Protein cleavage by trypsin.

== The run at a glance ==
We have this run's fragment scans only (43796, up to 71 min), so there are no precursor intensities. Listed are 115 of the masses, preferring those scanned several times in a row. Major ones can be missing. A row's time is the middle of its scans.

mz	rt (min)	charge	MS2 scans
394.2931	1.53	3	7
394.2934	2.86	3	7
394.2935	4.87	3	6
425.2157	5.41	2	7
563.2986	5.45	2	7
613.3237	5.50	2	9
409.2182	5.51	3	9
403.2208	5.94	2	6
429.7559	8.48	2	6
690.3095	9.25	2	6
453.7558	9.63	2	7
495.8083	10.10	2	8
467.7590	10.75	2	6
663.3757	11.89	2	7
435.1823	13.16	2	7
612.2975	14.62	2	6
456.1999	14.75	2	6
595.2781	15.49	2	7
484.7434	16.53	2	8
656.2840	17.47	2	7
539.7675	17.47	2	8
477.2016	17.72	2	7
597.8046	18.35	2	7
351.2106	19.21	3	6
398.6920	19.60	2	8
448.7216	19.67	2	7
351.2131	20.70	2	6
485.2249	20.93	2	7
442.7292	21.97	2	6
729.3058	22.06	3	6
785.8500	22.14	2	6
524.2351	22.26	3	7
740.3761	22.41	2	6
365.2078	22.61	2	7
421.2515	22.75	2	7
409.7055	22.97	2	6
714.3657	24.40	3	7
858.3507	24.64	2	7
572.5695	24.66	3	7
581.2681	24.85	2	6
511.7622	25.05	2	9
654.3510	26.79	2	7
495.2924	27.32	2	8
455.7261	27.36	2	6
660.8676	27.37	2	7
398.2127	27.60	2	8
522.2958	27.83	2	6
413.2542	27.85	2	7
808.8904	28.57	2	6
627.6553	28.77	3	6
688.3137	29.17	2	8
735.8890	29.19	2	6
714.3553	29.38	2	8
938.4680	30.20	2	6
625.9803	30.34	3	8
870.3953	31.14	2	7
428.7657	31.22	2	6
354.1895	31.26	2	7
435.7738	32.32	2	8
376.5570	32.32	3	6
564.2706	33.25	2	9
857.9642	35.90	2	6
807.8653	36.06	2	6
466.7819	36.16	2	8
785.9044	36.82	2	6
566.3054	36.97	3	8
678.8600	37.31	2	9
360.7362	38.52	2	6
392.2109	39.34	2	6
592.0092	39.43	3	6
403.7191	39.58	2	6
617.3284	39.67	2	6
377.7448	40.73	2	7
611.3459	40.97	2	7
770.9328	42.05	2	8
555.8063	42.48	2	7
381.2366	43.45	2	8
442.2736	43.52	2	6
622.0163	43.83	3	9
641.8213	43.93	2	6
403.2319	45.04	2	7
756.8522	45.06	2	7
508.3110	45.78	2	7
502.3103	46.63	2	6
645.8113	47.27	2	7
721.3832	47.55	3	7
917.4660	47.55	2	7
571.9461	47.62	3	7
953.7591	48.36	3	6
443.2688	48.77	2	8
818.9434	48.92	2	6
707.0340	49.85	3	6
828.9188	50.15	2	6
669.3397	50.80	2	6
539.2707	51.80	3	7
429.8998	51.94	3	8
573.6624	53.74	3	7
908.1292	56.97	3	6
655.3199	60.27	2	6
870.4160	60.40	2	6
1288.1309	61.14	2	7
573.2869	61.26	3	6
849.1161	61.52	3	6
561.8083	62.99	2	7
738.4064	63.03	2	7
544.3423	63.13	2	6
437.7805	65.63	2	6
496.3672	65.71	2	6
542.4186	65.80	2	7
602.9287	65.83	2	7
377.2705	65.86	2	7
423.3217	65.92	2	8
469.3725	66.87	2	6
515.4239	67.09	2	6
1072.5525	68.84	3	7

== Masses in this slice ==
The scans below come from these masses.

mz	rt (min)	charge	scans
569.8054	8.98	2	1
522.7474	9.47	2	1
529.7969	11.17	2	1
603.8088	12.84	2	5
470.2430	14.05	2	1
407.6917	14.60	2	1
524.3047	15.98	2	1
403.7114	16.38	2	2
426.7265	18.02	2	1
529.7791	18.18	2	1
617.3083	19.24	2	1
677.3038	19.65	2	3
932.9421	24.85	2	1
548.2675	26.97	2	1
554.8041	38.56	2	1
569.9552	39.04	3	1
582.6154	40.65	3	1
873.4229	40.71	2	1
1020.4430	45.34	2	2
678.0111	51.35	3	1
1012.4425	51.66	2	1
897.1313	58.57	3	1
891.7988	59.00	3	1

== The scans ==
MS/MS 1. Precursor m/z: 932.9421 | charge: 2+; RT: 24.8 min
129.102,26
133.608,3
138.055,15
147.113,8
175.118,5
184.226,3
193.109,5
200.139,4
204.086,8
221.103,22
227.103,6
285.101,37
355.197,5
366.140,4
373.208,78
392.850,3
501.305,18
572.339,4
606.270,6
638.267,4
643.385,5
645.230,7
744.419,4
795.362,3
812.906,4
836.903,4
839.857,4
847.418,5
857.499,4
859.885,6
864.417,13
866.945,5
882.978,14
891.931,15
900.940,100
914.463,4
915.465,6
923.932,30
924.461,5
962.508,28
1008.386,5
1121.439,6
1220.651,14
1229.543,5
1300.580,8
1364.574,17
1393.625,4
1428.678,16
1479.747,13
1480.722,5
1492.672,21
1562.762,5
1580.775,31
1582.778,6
Fragment matches:
  147.113 y1 +K
  373.208 y3 +PE
  501.305 y4 +K
  572.339 y5 +A
  643.385 y6 +A
  744.419 y7 +T
  857.499 y8 +I
  1220.651 y11 +FSE
  1479.747 y14 +GSD
  1580.775 y15 +T
  864.417 y16 2+ +M(ox)
  285.101 b2 +HM(ox)
  645.230 b6
  1008.386 b9 +FSE
  1121.439 b10 +I
  1364.574 b13 +TAA
  1492.672 b14 +K
  795.362 b15 2+ +P
  859.885 b16 2+ +E
  129.102 y1-H2O
  355.197 y3-H2O
  1562.762 y15-H2O
  221.103 b2-CH4SO
  1229.543 b12-CH4SO
  638.267 b12-H2O 2+
  1300.580 b13-CH4SO
  1428.678 b14-CH4SO
  900.940 precursor-CH4SO 2+
  923.932 precursor-H2O 2+
  200.139 internal AK
  227.103 internal PE
Matches:
  HM(ox)TGSDFSEITAAKPEK | 0.99

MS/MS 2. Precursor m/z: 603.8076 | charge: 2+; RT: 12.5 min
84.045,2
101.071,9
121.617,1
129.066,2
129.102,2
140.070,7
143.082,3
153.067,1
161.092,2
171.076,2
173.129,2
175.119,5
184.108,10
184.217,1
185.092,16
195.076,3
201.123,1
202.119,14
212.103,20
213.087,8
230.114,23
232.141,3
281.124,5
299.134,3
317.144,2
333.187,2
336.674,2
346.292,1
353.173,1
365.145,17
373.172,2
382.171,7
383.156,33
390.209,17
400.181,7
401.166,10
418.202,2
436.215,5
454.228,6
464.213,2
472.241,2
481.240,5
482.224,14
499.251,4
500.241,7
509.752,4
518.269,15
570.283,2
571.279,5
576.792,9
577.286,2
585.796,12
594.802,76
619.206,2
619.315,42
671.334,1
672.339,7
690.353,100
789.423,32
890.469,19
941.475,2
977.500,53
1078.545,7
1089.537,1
Fragment matches: no assignments
Matches: not identified

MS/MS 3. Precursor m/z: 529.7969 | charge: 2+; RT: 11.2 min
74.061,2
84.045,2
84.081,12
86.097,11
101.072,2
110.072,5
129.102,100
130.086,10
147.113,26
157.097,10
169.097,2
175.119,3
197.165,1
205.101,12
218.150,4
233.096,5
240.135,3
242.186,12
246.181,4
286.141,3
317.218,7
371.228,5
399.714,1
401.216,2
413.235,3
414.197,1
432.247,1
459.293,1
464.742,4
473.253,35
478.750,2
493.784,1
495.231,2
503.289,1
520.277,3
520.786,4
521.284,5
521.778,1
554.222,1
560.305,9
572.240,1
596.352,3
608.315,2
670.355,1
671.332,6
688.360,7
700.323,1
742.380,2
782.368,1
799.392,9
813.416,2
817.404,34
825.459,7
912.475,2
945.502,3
Fragment matches:
  147.113 y1 +K
  246.181 y2 +V
  317.218 y3 +A
  432.247 y4 +D
  503.289 y5 +A
  560.305 y6 +G
  688.360 y7 +Q
  817.404 y8 +E
  945.502 y9 +K
  473.253 y9 2+
  242.186 b2 +IK
  371.228 b3 +E
  742.380 b7
  813.416 b8 +A
  912.475 b9 +V
  129.102 y1-H2O
  130.086 y1-NH3
  670.355 y7-H2O
  671.332 y7-NH3
  799.392 y8-H2O
  464.742 y9-NH3 2+
  520.786 precursor-H2O 2+
  521.284 precursor-NH3 2+
  286.141 internal DAV
  84.045 E-H2O immonium
  84.081 K-NH3 immonium
  86.097 L/I immonium
  101.072 Q immonium
Matches:
  IKEQGADAVK | 0.99

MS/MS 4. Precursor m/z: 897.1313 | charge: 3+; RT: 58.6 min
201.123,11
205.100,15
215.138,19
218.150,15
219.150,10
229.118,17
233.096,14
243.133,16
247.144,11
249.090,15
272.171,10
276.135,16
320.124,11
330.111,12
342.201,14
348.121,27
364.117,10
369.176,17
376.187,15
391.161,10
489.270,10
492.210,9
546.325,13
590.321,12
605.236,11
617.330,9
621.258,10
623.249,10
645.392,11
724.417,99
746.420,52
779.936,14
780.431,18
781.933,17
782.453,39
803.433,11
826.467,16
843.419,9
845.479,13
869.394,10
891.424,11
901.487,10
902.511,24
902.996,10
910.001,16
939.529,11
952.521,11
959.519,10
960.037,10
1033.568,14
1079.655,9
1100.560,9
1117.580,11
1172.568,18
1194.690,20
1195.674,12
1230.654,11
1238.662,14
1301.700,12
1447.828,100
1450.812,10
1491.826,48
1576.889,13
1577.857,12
Fragment matches:
  590.321 y5
  826.467 y7 +HV
  939.529 y8 +L
  1238.662 y11 +DAL
  1491.826 y14 +PGV
  746.420 y14 2+
  781.933 y15 2+ +A
  902.996 y17 2+ +EL
  952.521 y18 2+ +V
  249.090 b2 +M(ox)T
  364.117 b3 +D
Matches:
  M(ox)TDFGAFVELAPGVDALLHVSQISR | 0.90

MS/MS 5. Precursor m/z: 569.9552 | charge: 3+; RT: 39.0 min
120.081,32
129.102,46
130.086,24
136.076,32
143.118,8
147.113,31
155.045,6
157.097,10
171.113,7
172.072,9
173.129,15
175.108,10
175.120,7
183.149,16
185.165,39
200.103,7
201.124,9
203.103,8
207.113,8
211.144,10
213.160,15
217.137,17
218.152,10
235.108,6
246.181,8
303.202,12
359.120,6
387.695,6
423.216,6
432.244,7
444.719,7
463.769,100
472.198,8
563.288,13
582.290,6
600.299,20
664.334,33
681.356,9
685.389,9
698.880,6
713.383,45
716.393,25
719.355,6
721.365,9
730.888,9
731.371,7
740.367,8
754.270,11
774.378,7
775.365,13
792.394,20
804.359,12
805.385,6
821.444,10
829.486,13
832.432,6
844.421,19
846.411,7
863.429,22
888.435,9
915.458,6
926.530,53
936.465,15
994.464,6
Fragment matches: no assignments
Matches: unidentified

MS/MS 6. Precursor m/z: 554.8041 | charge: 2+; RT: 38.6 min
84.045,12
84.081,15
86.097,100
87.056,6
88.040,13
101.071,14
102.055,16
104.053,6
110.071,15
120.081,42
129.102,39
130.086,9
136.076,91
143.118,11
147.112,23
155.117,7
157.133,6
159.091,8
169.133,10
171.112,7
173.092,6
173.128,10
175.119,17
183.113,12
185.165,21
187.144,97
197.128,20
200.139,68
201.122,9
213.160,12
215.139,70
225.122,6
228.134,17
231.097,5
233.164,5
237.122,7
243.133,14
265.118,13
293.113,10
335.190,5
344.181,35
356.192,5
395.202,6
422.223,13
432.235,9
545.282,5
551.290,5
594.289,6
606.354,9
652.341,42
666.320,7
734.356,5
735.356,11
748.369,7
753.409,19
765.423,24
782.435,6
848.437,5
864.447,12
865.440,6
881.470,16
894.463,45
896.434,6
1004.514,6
Fragment matches:
  175.119 y1 +R
  395.202 y3 +GY
  652.341 y6 +VGT
  765.423 y7 +I
  894.463 y8 +E
  215.139 b2 +TL
  344.181 b3 +E
  197.128 b2-H2O
  753.409 b8-H2O
  187.144 a2
  185.165 internal IV-CO
  213.160 internal IV
  225.122 internal LE-H2O
  243.133 internal LE
  84.045 E-H2O immonium
  86.097 L/I immonium
  102.055 E immonium
  136.076 Y immonium
Matches:
  TLEIVGTGYR | 0.98

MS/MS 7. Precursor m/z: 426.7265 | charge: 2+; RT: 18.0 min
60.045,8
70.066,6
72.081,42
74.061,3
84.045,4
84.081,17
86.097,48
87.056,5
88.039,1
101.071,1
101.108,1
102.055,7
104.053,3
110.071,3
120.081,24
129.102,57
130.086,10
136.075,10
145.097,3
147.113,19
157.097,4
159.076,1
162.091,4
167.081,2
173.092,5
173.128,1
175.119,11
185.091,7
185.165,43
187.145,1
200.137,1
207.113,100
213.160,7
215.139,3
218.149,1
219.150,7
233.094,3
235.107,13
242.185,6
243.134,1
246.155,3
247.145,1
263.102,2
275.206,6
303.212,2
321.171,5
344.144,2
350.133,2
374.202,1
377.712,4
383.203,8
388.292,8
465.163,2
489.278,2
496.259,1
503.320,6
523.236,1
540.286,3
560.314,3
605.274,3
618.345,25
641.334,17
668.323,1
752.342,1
Fragment matches:
  147.113 y1 +K
  275.206 y2 +K
  388.292 y3 +L
  503.320 y4 +D
  618.345 y5 +D
  383.203 y6 2+ +F
  235.107 b2 +SF
  350.133 b3 +D
  465.163 b4 +D
  129.102 y1-H2O
  130.086 y1-NH3
  374.202 y6-H2O 2+
  60.045 a1
  207.113 a2
  242.185 internal LK
  263.102 internal FD
  344.144 internal DDL
  84.081 K-NH3 immonium
  86.097 L/I immonium
  88.039 D immonium
  101.108 K immonium
  120.081 F immonium
Matches:
  SFDDLKK | 0.90
  SFDDIKK | 0.05

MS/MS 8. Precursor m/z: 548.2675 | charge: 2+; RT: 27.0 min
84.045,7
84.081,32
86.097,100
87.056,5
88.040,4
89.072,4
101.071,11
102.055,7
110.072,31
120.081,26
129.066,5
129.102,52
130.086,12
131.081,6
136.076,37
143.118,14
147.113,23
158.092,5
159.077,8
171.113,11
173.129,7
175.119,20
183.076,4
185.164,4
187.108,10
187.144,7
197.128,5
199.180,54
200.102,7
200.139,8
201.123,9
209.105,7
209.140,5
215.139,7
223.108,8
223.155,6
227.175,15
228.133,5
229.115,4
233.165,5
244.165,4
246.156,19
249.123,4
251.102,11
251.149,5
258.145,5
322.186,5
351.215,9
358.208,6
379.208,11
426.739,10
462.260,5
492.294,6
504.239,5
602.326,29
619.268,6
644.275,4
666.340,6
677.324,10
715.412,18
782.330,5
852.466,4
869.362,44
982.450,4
Fragment matches:
  175.119 y1 +R
  246.156 y2 +A
  504.239 y4 +EE
  619.268 y5 +D
  782.330 y6 +Y
  869.362 y7 +S
  982.450 y8 +I
  227.175 b2 +II
  158.092 y1-NH3
  199.180 a2
  84.045 E-H2O immonium
  86.097 L/I immonium
  88.040 D immonium
  102.055 E immonium
  136.076 Y immonium
Matches:
  IISYDEEAR | 0.99

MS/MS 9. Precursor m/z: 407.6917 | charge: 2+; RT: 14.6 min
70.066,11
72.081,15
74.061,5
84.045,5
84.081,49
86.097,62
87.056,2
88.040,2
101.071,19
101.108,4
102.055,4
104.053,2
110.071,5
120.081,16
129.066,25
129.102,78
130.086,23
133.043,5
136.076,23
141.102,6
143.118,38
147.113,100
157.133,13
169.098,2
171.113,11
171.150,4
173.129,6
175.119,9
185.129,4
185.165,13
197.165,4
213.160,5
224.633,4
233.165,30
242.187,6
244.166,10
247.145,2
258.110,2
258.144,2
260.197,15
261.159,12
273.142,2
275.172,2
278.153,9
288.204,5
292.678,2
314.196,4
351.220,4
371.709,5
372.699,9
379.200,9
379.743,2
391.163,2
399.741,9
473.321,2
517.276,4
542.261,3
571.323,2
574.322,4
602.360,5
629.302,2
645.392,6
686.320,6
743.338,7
Fragment matches: no assignments
Matches: unassigned

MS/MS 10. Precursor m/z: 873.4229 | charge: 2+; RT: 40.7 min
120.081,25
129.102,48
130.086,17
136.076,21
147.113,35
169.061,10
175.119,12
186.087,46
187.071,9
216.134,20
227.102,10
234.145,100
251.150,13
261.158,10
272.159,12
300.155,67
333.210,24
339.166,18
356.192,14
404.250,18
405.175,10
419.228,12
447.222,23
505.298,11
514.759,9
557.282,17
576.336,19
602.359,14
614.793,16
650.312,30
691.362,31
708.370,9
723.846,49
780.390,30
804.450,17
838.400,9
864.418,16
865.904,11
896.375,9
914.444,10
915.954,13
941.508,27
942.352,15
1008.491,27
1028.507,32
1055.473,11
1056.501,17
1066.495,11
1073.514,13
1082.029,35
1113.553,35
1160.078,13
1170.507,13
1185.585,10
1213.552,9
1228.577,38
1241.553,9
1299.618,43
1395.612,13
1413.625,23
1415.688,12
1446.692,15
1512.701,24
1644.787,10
Fragment matches:
  147.113 y1 +K
  234.145 y2 +S
  333.210 y3 +V
  404.250 y4 +A
  505.298 y5 +T
  576.336 y6 +A
  691.362 y7 +D
  804.450 y8 +I
  941.508 y9 +H
  1113.553 y11 +GD
  557.282 y11 2+
  1228.577 y12 +D
  614.793 y12 2+
  1299.618 y13 +A
  650.312 y13 2+
  1446.692 y14 +F
  723.846 y14 2+
  780.390 y15 2+ +I
  187.071 b2 +AD
  300.155 b3 +I
  447.222 b4 +F
  1055.473 b10
  1170.507 b11 +D
  1241.553 b12 +A
  1413.625 b14 +TA
  1512.701 b15 +V
  129.102 y1-H2O
  130.086 y1-NH3
  216.134 y2-H2O
  169.061 b2-H2O
  1395.612 b14-H2O
  272.159 a3
  419.228 a4
  1213.552 a12
  864.418 precursor-H2O 2+
  251.150 internal HI
  261.158 internal IF
  120.081 F immonium
Matches:
  ADIFADGDHIDATAVSK | 0.99

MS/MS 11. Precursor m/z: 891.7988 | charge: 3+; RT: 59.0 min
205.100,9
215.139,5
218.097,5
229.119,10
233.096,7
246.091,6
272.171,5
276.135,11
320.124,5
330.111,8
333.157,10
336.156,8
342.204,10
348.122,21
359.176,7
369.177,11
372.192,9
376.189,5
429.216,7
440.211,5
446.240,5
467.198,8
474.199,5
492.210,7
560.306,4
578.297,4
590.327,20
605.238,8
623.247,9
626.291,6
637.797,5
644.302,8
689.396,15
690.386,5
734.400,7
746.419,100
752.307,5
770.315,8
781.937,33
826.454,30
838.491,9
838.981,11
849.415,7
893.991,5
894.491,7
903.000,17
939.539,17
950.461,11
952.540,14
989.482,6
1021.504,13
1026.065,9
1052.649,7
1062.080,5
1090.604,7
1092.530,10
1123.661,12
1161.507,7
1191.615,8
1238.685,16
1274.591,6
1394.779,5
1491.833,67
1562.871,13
Relative to scan 4, the neutral mass is about 16.00 Da lighter. The peaks in common include that scan's y7, y8, y11, y14, y14 2+, y15 2+, y17 2+ and y18 2+. Moved by the same mass: that scan's b2 to 233.096, b3 to 348.122.
Fragment matches:
  590.327 y5
  689.396 y6 +V
  826.454 y7 +H
  939.539 y8 +L
  1123.661 y10 +AL
  1238.685 y11 +D
  1394.779 y13 +GV
  1491.833 y14 +P
  746.419 y14 2+
  1562.871 y15 +A
  781.937 y15 2+
  903.000 y17 2+ +EL
  952.540 y18 2+ +V
  1026.065 y19 2+ +F
  233.096 b2 +MT
  348.122 b3 +D
  623.247 b6 +FGA
  770.315 b7 +F
  893.991 y17-H2O 2+
  894.491 y17-NH3 2+
  330.111 b3-H2O
  605.238 b6-H2O
  752.307 b7-H2O
  205.100 a2
  229.119 internal VE
  276.135 internal FGA
  320.124 internal DFG
  342.204 internal VEL
  369.177 internal PGVD
  376.189 internal FVE
Matches:
  MTDFGAFVELAPGVDALLHVSQISR | 0.99

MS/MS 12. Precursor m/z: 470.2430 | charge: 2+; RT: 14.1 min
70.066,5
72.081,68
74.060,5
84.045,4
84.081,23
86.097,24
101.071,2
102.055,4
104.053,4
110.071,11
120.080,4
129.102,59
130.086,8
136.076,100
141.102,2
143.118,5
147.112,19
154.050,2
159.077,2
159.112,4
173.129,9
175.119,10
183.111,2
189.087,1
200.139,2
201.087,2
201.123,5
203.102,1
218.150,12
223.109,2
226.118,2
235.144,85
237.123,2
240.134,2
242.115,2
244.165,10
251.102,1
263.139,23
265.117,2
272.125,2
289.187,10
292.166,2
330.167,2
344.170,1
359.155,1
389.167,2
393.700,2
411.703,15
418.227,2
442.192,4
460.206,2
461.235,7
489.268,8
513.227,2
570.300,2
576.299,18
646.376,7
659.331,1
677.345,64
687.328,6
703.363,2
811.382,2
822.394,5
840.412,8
Fragment matches:
  147.112 y1 +K
  218.150 y2 +A
  289.187 y3 +A
  418.227 y4 +E
  489.268 y5 +A
  576.299 y6 +S
  677.345 y7 +T
  840.412 y8 +Y
  263.139 b2 +VY
  129.102 y1-H2O
  130.086 y1-NH3
  200.139 y2-H2O
  201.123 y2-NH3
  659.331 y7-H2O
  822.394 y8-H2O
  411.703 y8-H2O 2+
  235.144 a2
  461.235 precursor-H2O 2+
  159.077 internal SA
  189.087 internal TS
  201.087 internal AE
  237.123 internal YT-CO
  265.117 internal YT
  272.125 internal AEA
  359.155 internal SAEA
  389.167 internal TSAE
  72.081 V immonium
  74.060 T immonium
  84.045 E-H2O immonium
  84.081 K-NH3 immonium
  102.055 E immonium
  136.076 Y immonium
Matches:
  VYTSAEAAK | 0.99

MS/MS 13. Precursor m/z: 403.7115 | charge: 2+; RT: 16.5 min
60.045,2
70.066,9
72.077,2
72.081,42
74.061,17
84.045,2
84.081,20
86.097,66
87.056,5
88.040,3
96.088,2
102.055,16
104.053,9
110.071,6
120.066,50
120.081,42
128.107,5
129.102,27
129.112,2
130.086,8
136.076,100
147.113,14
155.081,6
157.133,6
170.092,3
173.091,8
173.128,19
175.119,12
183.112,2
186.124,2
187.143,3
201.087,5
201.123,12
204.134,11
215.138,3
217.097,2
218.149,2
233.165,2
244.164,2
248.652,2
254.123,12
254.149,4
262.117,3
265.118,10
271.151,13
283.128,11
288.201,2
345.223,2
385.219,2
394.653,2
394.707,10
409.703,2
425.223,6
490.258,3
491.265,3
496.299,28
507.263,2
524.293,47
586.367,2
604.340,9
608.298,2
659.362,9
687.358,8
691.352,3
Fragment matches:
  120.066 y1 +T
  283.128 y2 +Y
  271.151 b2 +NR
  425.223 b4 +PG
  524.293 b5 +V
  687.358 b6 +Y
  102.055 y1-H2O
  265.118 y2-H2O
  254.123 b2-NH3
  507.263 b5-NH3
  87.056 a1
  496.299 a5
  659.362 a6
  394.707 precursor-H2O 2+
  155.081 internal PG
  254.149 internal PGV
  70.066 P immonium
  72.081 V immonium
  74.061 T immonium
  129.112 R immonium
  136.076 Y immonium
Matches:
  NRPGVYT | 0.85
  something unlisted | 0.15

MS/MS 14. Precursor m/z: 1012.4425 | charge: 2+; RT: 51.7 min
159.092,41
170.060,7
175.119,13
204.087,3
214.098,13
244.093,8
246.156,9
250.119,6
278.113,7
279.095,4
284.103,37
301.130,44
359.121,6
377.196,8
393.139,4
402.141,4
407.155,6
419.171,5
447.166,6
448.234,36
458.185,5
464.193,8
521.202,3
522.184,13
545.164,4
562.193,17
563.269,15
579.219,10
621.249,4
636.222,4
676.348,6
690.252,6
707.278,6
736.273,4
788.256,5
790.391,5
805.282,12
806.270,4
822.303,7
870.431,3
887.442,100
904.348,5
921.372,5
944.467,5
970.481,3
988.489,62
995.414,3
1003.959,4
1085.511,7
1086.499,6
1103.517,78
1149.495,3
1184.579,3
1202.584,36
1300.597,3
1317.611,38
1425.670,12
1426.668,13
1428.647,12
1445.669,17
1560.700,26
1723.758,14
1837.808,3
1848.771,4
Fragment matches:
  175.119 y1 +R
  246.156 y2 +A
  377.196 y3 +M
  448.234 y4 +A
  676.348 y6 +LD
  790.391 y7 +N
  887.442 y8 +P
  988.489 y9 +T
  1103.517 y10 +D
  1202.584 y11 +V
  1317.611 y12 +D
  1445.669 y13 +Q
  1560.700 y14 +D
  1723.758 y15 +Y
  1837.808 y16 +N
  301.130 b2 +WN
  464.193 b3 +Y
  579.219 b4 +D
  707.278 b5 +Q
  822.303 b6 +D
  921.372 b7 +V
  970.481 y9-H2O
  1085.511 y10-H2O
  1086.499 y10-NH3
  1184.579 y11-H2O
  1428.647 y13-NH3
  284.103 b2-NH3
  447.166 b3-NH3
  562.193 b4-NH3
  690.252 b5-NH3
  805.282 b6-NH3
  904.348 b7-NH3
  244.093 internal DQ
  250.119 internal NY-CO
  278.113 internal NY
  359.121 internal DQD
  393.139 internal NYD
  407.155 internal YDQ
  458.185 internal DQDV
  521.202 internal NYDQ
  522.184 internal YDQD
  159.092 W immonium
Matches:
  WNYDQDVDTPNLDAMAR | 0.99

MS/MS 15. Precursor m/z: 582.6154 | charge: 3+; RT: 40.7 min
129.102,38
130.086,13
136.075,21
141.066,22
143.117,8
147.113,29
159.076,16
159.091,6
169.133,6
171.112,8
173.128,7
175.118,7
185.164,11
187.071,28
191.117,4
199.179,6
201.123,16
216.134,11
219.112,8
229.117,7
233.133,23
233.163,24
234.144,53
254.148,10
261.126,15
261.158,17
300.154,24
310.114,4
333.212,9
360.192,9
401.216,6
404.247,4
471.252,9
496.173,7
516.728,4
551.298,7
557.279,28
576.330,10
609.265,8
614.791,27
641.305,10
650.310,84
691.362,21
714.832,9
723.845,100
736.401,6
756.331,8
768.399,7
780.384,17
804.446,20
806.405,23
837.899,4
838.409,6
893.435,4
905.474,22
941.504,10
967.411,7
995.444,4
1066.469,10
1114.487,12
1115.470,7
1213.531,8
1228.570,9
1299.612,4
Same neutral mass as scan 10, in a different charge state and at about the same time. The peaks in common include scan 10's y9, y11 2+, y12, y12 2+, y13, y13 2+, y14 2+ and y15 2+.
Fragment matches:
  147.113 y1 +K
  234.144 y2 +S
  333.212 y3 +V
  404.247 y4 +A
  576.330 y6 +AT
  691.362 y7 +D
  804.446 y8 +I
  941.504 y9 +H
  471.252 y9 2+
  557.279 y11 2+ +GD
  1228.570 y12 +D
  614.791 y12 2+
  1299.612 y13 +A
  650.310 y13 2+
  723.845 y14 2+ +F
  780.384 y15 2+ +I
  837.899 y16 2+ +D
  187.071 b2 +AD
  300.154 b3 +I
  129.102 y1-H2O
  130.086 y1-NH3
  216.134 y2-H2O
  641.305 y13-H2O 2+
  714.832 y14-H2O 2+
  159.076 a2
  143.117 internal AV-CO
  171.112 internal AV
  191.117 internal FA-CO
  201.123 internal DI-CO
  219.112 internal FA
  229.117 internal DI
  233.163 internal IF-CO
  261.158 internal IF
  310.114 internal GDH
Matches:
  ADIFADGDHIDATAVSK | 0.99

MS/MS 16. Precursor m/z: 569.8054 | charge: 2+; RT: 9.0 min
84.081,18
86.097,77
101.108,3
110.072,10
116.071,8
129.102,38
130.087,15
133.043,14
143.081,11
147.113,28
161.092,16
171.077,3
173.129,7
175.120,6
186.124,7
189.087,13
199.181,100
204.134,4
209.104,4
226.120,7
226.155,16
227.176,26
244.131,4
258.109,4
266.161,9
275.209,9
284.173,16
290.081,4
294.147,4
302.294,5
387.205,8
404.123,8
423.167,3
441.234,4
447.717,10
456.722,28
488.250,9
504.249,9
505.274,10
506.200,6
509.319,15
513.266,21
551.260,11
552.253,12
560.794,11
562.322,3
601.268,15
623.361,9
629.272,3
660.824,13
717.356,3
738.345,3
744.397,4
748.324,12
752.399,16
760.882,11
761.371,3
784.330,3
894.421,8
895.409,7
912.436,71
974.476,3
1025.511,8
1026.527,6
Fragment matches:
  147.113 y1 +K
  284.173 y2 +H
  509.319 y4 +PK
  623.361 y5 +N
  752.399 y6 +E
  912.436 y7 +C(cam)
  456.722 y7 2+
  1025.511 y8 +I
  513.266 y8 2+
  227.176 b2 +II
  387.205 b3 +C(cam)
  129.102 y1-H2O
  130.087 y1-NH3
  266.161 y2-H2O
  894.421 y7-H2O
  895.409 y7-NH3
  447.717 y7-H2O 2+
  504.249 y8-H2O 2+
  974.476 b8-H2O
  199.181 a2
  560.794 precursor-H2O 2+
  226.155 internal PK
  290.081 internal C(cam)E
  404.123 internal C(cam)EN
  84.081 K-NH3 immonium
  86.097 L/I immonium
  101.108 K immonium
  110.072 H immonium
  133.043 C(cam) immonium
Matches:
  IIC(cam)ENPKHK | 0.99

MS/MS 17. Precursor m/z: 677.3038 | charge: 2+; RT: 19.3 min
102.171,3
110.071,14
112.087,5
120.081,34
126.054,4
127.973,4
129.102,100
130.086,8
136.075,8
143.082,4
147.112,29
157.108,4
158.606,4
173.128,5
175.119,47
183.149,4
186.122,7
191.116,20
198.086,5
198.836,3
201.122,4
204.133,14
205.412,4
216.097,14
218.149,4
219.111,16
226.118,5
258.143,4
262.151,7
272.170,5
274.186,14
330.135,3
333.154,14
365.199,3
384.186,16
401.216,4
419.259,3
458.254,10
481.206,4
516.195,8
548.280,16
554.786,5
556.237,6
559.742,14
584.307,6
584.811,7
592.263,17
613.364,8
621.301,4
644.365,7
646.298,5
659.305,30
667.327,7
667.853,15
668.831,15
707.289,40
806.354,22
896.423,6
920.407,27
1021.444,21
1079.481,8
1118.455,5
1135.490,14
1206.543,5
Fragment matches:
  175.119 y1 +R
  262.151 y2 +S
  592.263 y5 +ENS
  707.289 y6 +D
  806.354 y7 +V
  920.407 y8 +N
  1021.444 y9 +T
  1135.490 y10 +N
  1206.543 y11 +A
  219.111 b2 +FA
  333.154 b3 +N
  157.108 y1-H2O
  1118.455 y10-NH3
  559.742 y10-NH3 2+
  191.116 a2
  112.087 R-NH3 immonium
  120.081 F immonium
Matches:
  FANTNVDENSSR | 0.99

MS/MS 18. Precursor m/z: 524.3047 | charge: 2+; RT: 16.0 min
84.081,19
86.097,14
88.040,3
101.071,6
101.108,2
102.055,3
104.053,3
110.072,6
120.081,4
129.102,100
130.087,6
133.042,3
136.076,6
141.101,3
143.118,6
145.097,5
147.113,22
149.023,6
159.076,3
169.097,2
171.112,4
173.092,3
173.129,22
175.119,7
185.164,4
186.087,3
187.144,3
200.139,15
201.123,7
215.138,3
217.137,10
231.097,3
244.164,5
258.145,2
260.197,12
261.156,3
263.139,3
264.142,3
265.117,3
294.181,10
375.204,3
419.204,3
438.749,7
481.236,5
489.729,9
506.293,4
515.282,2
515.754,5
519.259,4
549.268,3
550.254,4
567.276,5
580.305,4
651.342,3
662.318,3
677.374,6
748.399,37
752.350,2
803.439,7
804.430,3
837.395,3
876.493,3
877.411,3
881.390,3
Fragment matches:
  147.113 y1 +K
  261.156 y3 +GG
  481.236 y5 +GY
  580.305 y6 +V
  651.342 y7 +A
  748.399 y8 +P
  876.493 y9 +K
  438.749 y9 2+
  171.112 b2 +VA
  129.102 y1-H2O
  130.087 y1-NH3
  143.118 a2
  515.282 precursor-NH3 2+
  84.081 K-NH3 immonium
  101.108 K immonium
  136.076 Y immonium
Matches:
  VAKPAVGYGGK isolated at M+1 | 0.99

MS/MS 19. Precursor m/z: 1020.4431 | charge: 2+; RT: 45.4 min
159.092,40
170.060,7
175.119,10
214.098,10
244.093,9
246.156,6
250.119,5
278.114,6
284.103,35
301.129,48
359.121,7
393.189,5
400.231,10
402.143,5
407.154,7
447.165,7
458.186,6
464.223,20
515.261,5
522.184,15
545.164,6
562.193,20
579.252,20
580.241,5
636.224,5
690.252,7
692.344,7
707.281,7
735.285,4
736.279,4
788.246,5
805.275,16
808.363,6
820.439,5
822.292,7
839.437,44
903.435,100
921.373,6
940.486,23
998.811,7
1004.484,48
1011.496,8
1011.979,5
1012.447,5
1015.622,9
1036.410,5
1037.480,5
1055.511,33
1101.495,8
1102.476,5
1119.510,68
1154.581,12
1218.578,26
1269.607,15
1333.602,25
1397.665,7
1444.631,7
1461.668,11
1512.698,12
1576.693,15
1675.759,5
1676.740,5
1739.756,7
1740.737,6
Relative to scan 14, this peptide measures about 16.00 Da heavier. Shared peaks include scan 14's b2, b5, b7, y1 and y2. Moved by the same mass: scan 14's y3 to 393.189, y4 to 464.223, y6 to 692.344, y8 to 903.435, y9 to 1004.484.
Fragment matches:
  175.119 y1 +R
  246.156 y2 +A
  393.189 y3 +M(ox)
  464.223 y4 +A
  579.252 y5 +D
  692.344 y6 +L
  903.435 y8 +PN
  1004.484 y9 +T
  1119.510 y10 +D
  1218.578 y11 +V
  1333.602 y12 +D
  1461.668 y13 +Q
  1576.693 y14 +D
  1739.756 y15 +Y
  301.129 b2 +WN
  707.281 b5 +YDQ
  921.373 b7 +DV
  1036.410 b8 +D
  400.231 y4-CH4SO
  515.261 y5-CH4SO
  839.437 y8-CH4SO
  940.486 y9-CH4SO
  1055.511 y10-CH4SO
  1101.495 y10-H2O
  1102.476 y10-NH3
  1154.581 y11-CH4SO
  1269.607 y12-CH4SO
  1397.665 y13-CH4SO
  1444.631 y13-NH3
  1512.698 y14-CH4SO
  1675.759 y15-CH4SO
  284.103 b2-NH3
  447.165 b3-NH3
  562.193 b4-NH3
  690.252 b5-NH3
  805.275 b6-NH3
  244.093 internal DQ
  250.119 internal NY-CO
  278.114 internal NY
  359.121 internal DQD
  407.154 internal YDQ
  458.186 internal DQDV
  522.184 internal YDQD
  159.092 W immonium
Matches:
  WNYDQDVDTPNLDAM(ox)AR | 0.99

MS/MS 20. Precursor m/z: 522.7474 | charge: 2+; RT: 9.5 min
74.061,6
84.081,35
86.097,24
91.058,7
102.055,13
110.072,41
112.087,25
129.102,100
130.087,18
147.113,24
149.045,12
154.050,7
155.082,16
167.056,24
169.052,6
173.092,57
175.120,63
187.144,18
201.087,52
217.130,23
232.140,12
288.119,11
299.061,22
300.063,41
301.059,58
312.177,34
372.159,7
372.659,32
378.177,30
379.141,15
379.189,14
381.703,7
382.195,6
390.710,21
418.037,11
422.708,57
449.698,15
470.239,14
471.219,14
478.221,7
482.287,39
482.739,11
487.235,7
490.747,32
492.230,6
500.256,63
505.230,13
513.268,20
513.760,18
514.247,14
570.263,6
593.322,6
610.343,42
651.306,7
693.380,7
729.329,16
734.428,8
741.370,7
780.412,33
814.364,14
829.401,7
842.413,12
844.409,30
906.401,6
Fragment matches:
  175.120 y1 +R
  312.177 y2 +H
  482.287 y4 +GL
  610.343 y5 +Q
  379.189 y6 2+ +M(ox)
  844.409 y7 +S
  422.708 y7 2+
  487.235 y8 2+ +E
  201.087 b2 +AE
  288.119 b3 +S
  593.322 y5-NH3
  693.380 y6-CH4SO
  780.412 y7-CH4SO
  390.710 y7-CH4SO 2+
  478.221 y8-H2O 2+
  173.092 a2
  490.747 precursor-CH4SO 2+
  86.097 L/I immonium
  102.055 E immonium
  110.072 H immonium
  112.087 R-NH3 immonium
Matches:
  AESM(ox)QGLHR | 0.95

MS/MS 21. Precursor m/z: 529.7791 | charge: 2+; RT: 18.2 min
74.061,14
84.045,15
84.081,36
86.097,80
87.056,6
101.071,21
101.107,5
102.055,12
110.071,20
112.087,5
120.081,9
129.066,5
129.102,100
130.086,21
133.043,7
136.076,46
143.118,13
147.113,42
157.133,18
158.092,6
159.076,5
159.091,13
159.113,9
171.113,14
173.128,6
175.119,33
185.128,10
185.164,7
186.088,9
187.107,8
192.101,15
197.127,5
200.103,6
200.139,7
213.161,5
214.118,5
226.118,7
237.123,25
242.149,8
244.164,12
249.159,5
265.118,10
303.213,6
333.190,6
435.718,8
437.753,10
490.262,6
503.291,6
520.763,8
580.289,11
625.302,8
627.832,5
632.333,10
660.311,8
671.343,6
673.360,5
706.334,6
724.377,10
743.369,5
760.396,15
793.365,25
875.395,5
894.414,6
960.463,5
Fragment matches:
  147.113 y1 +K
  760.396 y7
  171.113 b2 +VA
  129.102 y1-H2O
  130.086 y1-NH3
  200.139 y2-H2O
  743.369 y7-NH3
  435.718 y8-H2O 2+
  894.414 b9-H2O
  143.118 a2
  520.763 precursor-H2O 2+
  84.045 E-H2O immonium
  84.081 K-NH3 immonium
  86.097 L/I immonium
  87.056 N immonium
  101.071 Q immonium
  101.107 K immonium
  102.055 E immonium
Matches:
  VAQENLDAAK | 0.90

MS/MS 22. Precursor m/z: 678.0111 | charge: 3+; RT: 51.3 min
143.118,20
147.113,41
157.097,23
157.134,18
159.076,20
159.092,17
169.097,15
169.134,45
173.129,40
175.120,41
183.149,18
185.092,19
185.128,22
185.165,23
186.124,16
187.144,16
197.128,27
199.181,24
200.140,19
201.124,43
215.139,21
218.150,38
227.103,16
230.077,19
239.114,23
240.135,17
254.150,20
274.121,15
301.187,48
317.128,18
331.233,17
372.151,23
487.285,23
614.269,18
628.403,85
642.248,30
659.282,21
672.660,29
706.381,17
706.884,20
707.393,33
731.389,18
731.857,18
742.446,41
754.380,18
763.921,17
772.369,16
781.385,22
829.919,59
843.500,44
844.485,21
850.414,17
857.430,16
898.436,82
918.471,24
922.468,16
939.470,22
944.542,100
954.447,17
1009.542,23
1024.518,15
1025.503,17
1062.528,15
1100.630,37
Fragment matches:
  147.113 y1 +K
  218.150 y2 +A
  331.233 y3 +I
  628.403 y6 +PSL
  742.446 y7 +N
  843.500 y8 +T
  944.542 y9 +T
  1100.630 y11 +GV
  372.151 b4
  659.282 b7 +MGV
  772.369 b8 +I
  200.140 y2-H2O
  201.124 y2-NH3
  239.114 b3-H2O
  317.128 internal C(cam)GV
Matches:
  AANDMGVIC(cam)GVTTNPSLIAK | 0.99

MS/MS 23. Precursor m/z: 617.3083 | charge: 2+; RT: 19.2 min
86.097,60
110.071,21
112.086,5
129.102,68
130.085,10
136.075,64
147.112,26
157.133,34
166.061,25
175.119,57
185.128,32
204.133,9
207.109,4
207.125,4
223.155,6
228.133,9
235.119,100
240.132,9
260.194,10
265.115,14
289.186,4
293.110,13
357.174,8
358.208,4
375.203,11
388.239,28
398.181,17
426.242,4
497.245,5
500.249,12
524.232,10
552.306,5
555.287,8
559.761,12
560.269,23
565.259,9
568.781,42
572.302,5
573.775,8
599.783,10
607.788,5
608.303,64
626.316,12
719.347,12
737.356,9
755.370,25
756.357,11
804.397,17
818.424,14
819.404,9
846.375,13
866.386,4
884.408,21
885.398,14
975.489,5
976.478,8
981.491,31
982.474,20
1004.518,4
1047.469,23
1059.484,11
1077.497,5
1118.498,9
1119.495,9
Fragment matches:
  175.119 y1 +R
  388.239 y3 +GR
  737.356 y6 +SFD
  500.249 y8 2+ +YV
  568.781 y9 2+ +H
  235.119 b2 +PH
  398.181 b3 +Y
  497.245 b4 +V
  846.375 b7 +SFD
  1059.484 b9 +GR
  719.347 y6-H2O
  818.424 y7-H2O
  819.404 y7-NH3
  981.491 y8-H2O
  982.474 y8-NH3
  560.269 y9-NH3 2+
  357.174 b6-H2O 2+
  885.398 b8-H2O
  207.125 a2
  608.303 precursor-H2O 2+
  110.071 H immonium
  112.086 R-NH3 immonium
  136.075 Y immonium
Matches:
  PHYVSFDGRR | 0.99

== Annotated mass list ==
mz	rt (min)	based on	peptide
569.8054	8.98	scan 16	IIC(cam)ENPKHK
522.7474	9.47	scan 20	AESM(ox)QGLHR
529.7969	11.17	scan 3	IKEQGADAVK
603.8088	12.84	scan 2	unknown
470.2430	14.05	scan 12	VYTSAEAAK
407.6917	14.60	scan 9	unknown
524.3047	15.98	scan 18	VAKPAVGYGGK isolated at M+1
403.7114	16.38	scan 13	NRPGVYT
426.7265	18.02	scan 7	SFDDLKK
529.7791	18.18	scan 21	VAQENLDAAK
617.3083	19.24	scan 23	PHYVSFDGRR
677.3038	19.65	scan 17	FANTNVDENSSR
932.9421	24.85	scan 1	HM(ox)TGSDFSEITAAKPEK
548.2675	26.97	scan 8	IISYDEEAR
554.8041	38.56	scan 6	TLEIVGTGYR
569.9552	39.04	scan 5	unknown
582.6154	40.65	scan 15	ADIFADGDHIDATAVSK
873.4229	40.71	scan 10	ADIFADGDHIDATAVSK
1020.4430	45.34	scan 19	WNYDQDVDTPNLDAM(ox)AR
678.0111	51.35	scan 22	AANDMGVIC(cam)GVTTNPSLIAK
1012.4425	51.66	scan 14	WNYDQDVDTPNLDAMAR
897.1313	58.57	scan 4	M(ox)TDFGAFVELAPGVDALLHVSQISR
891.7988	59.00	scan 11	MTDFGAFVELAPGVDALLHVSQISR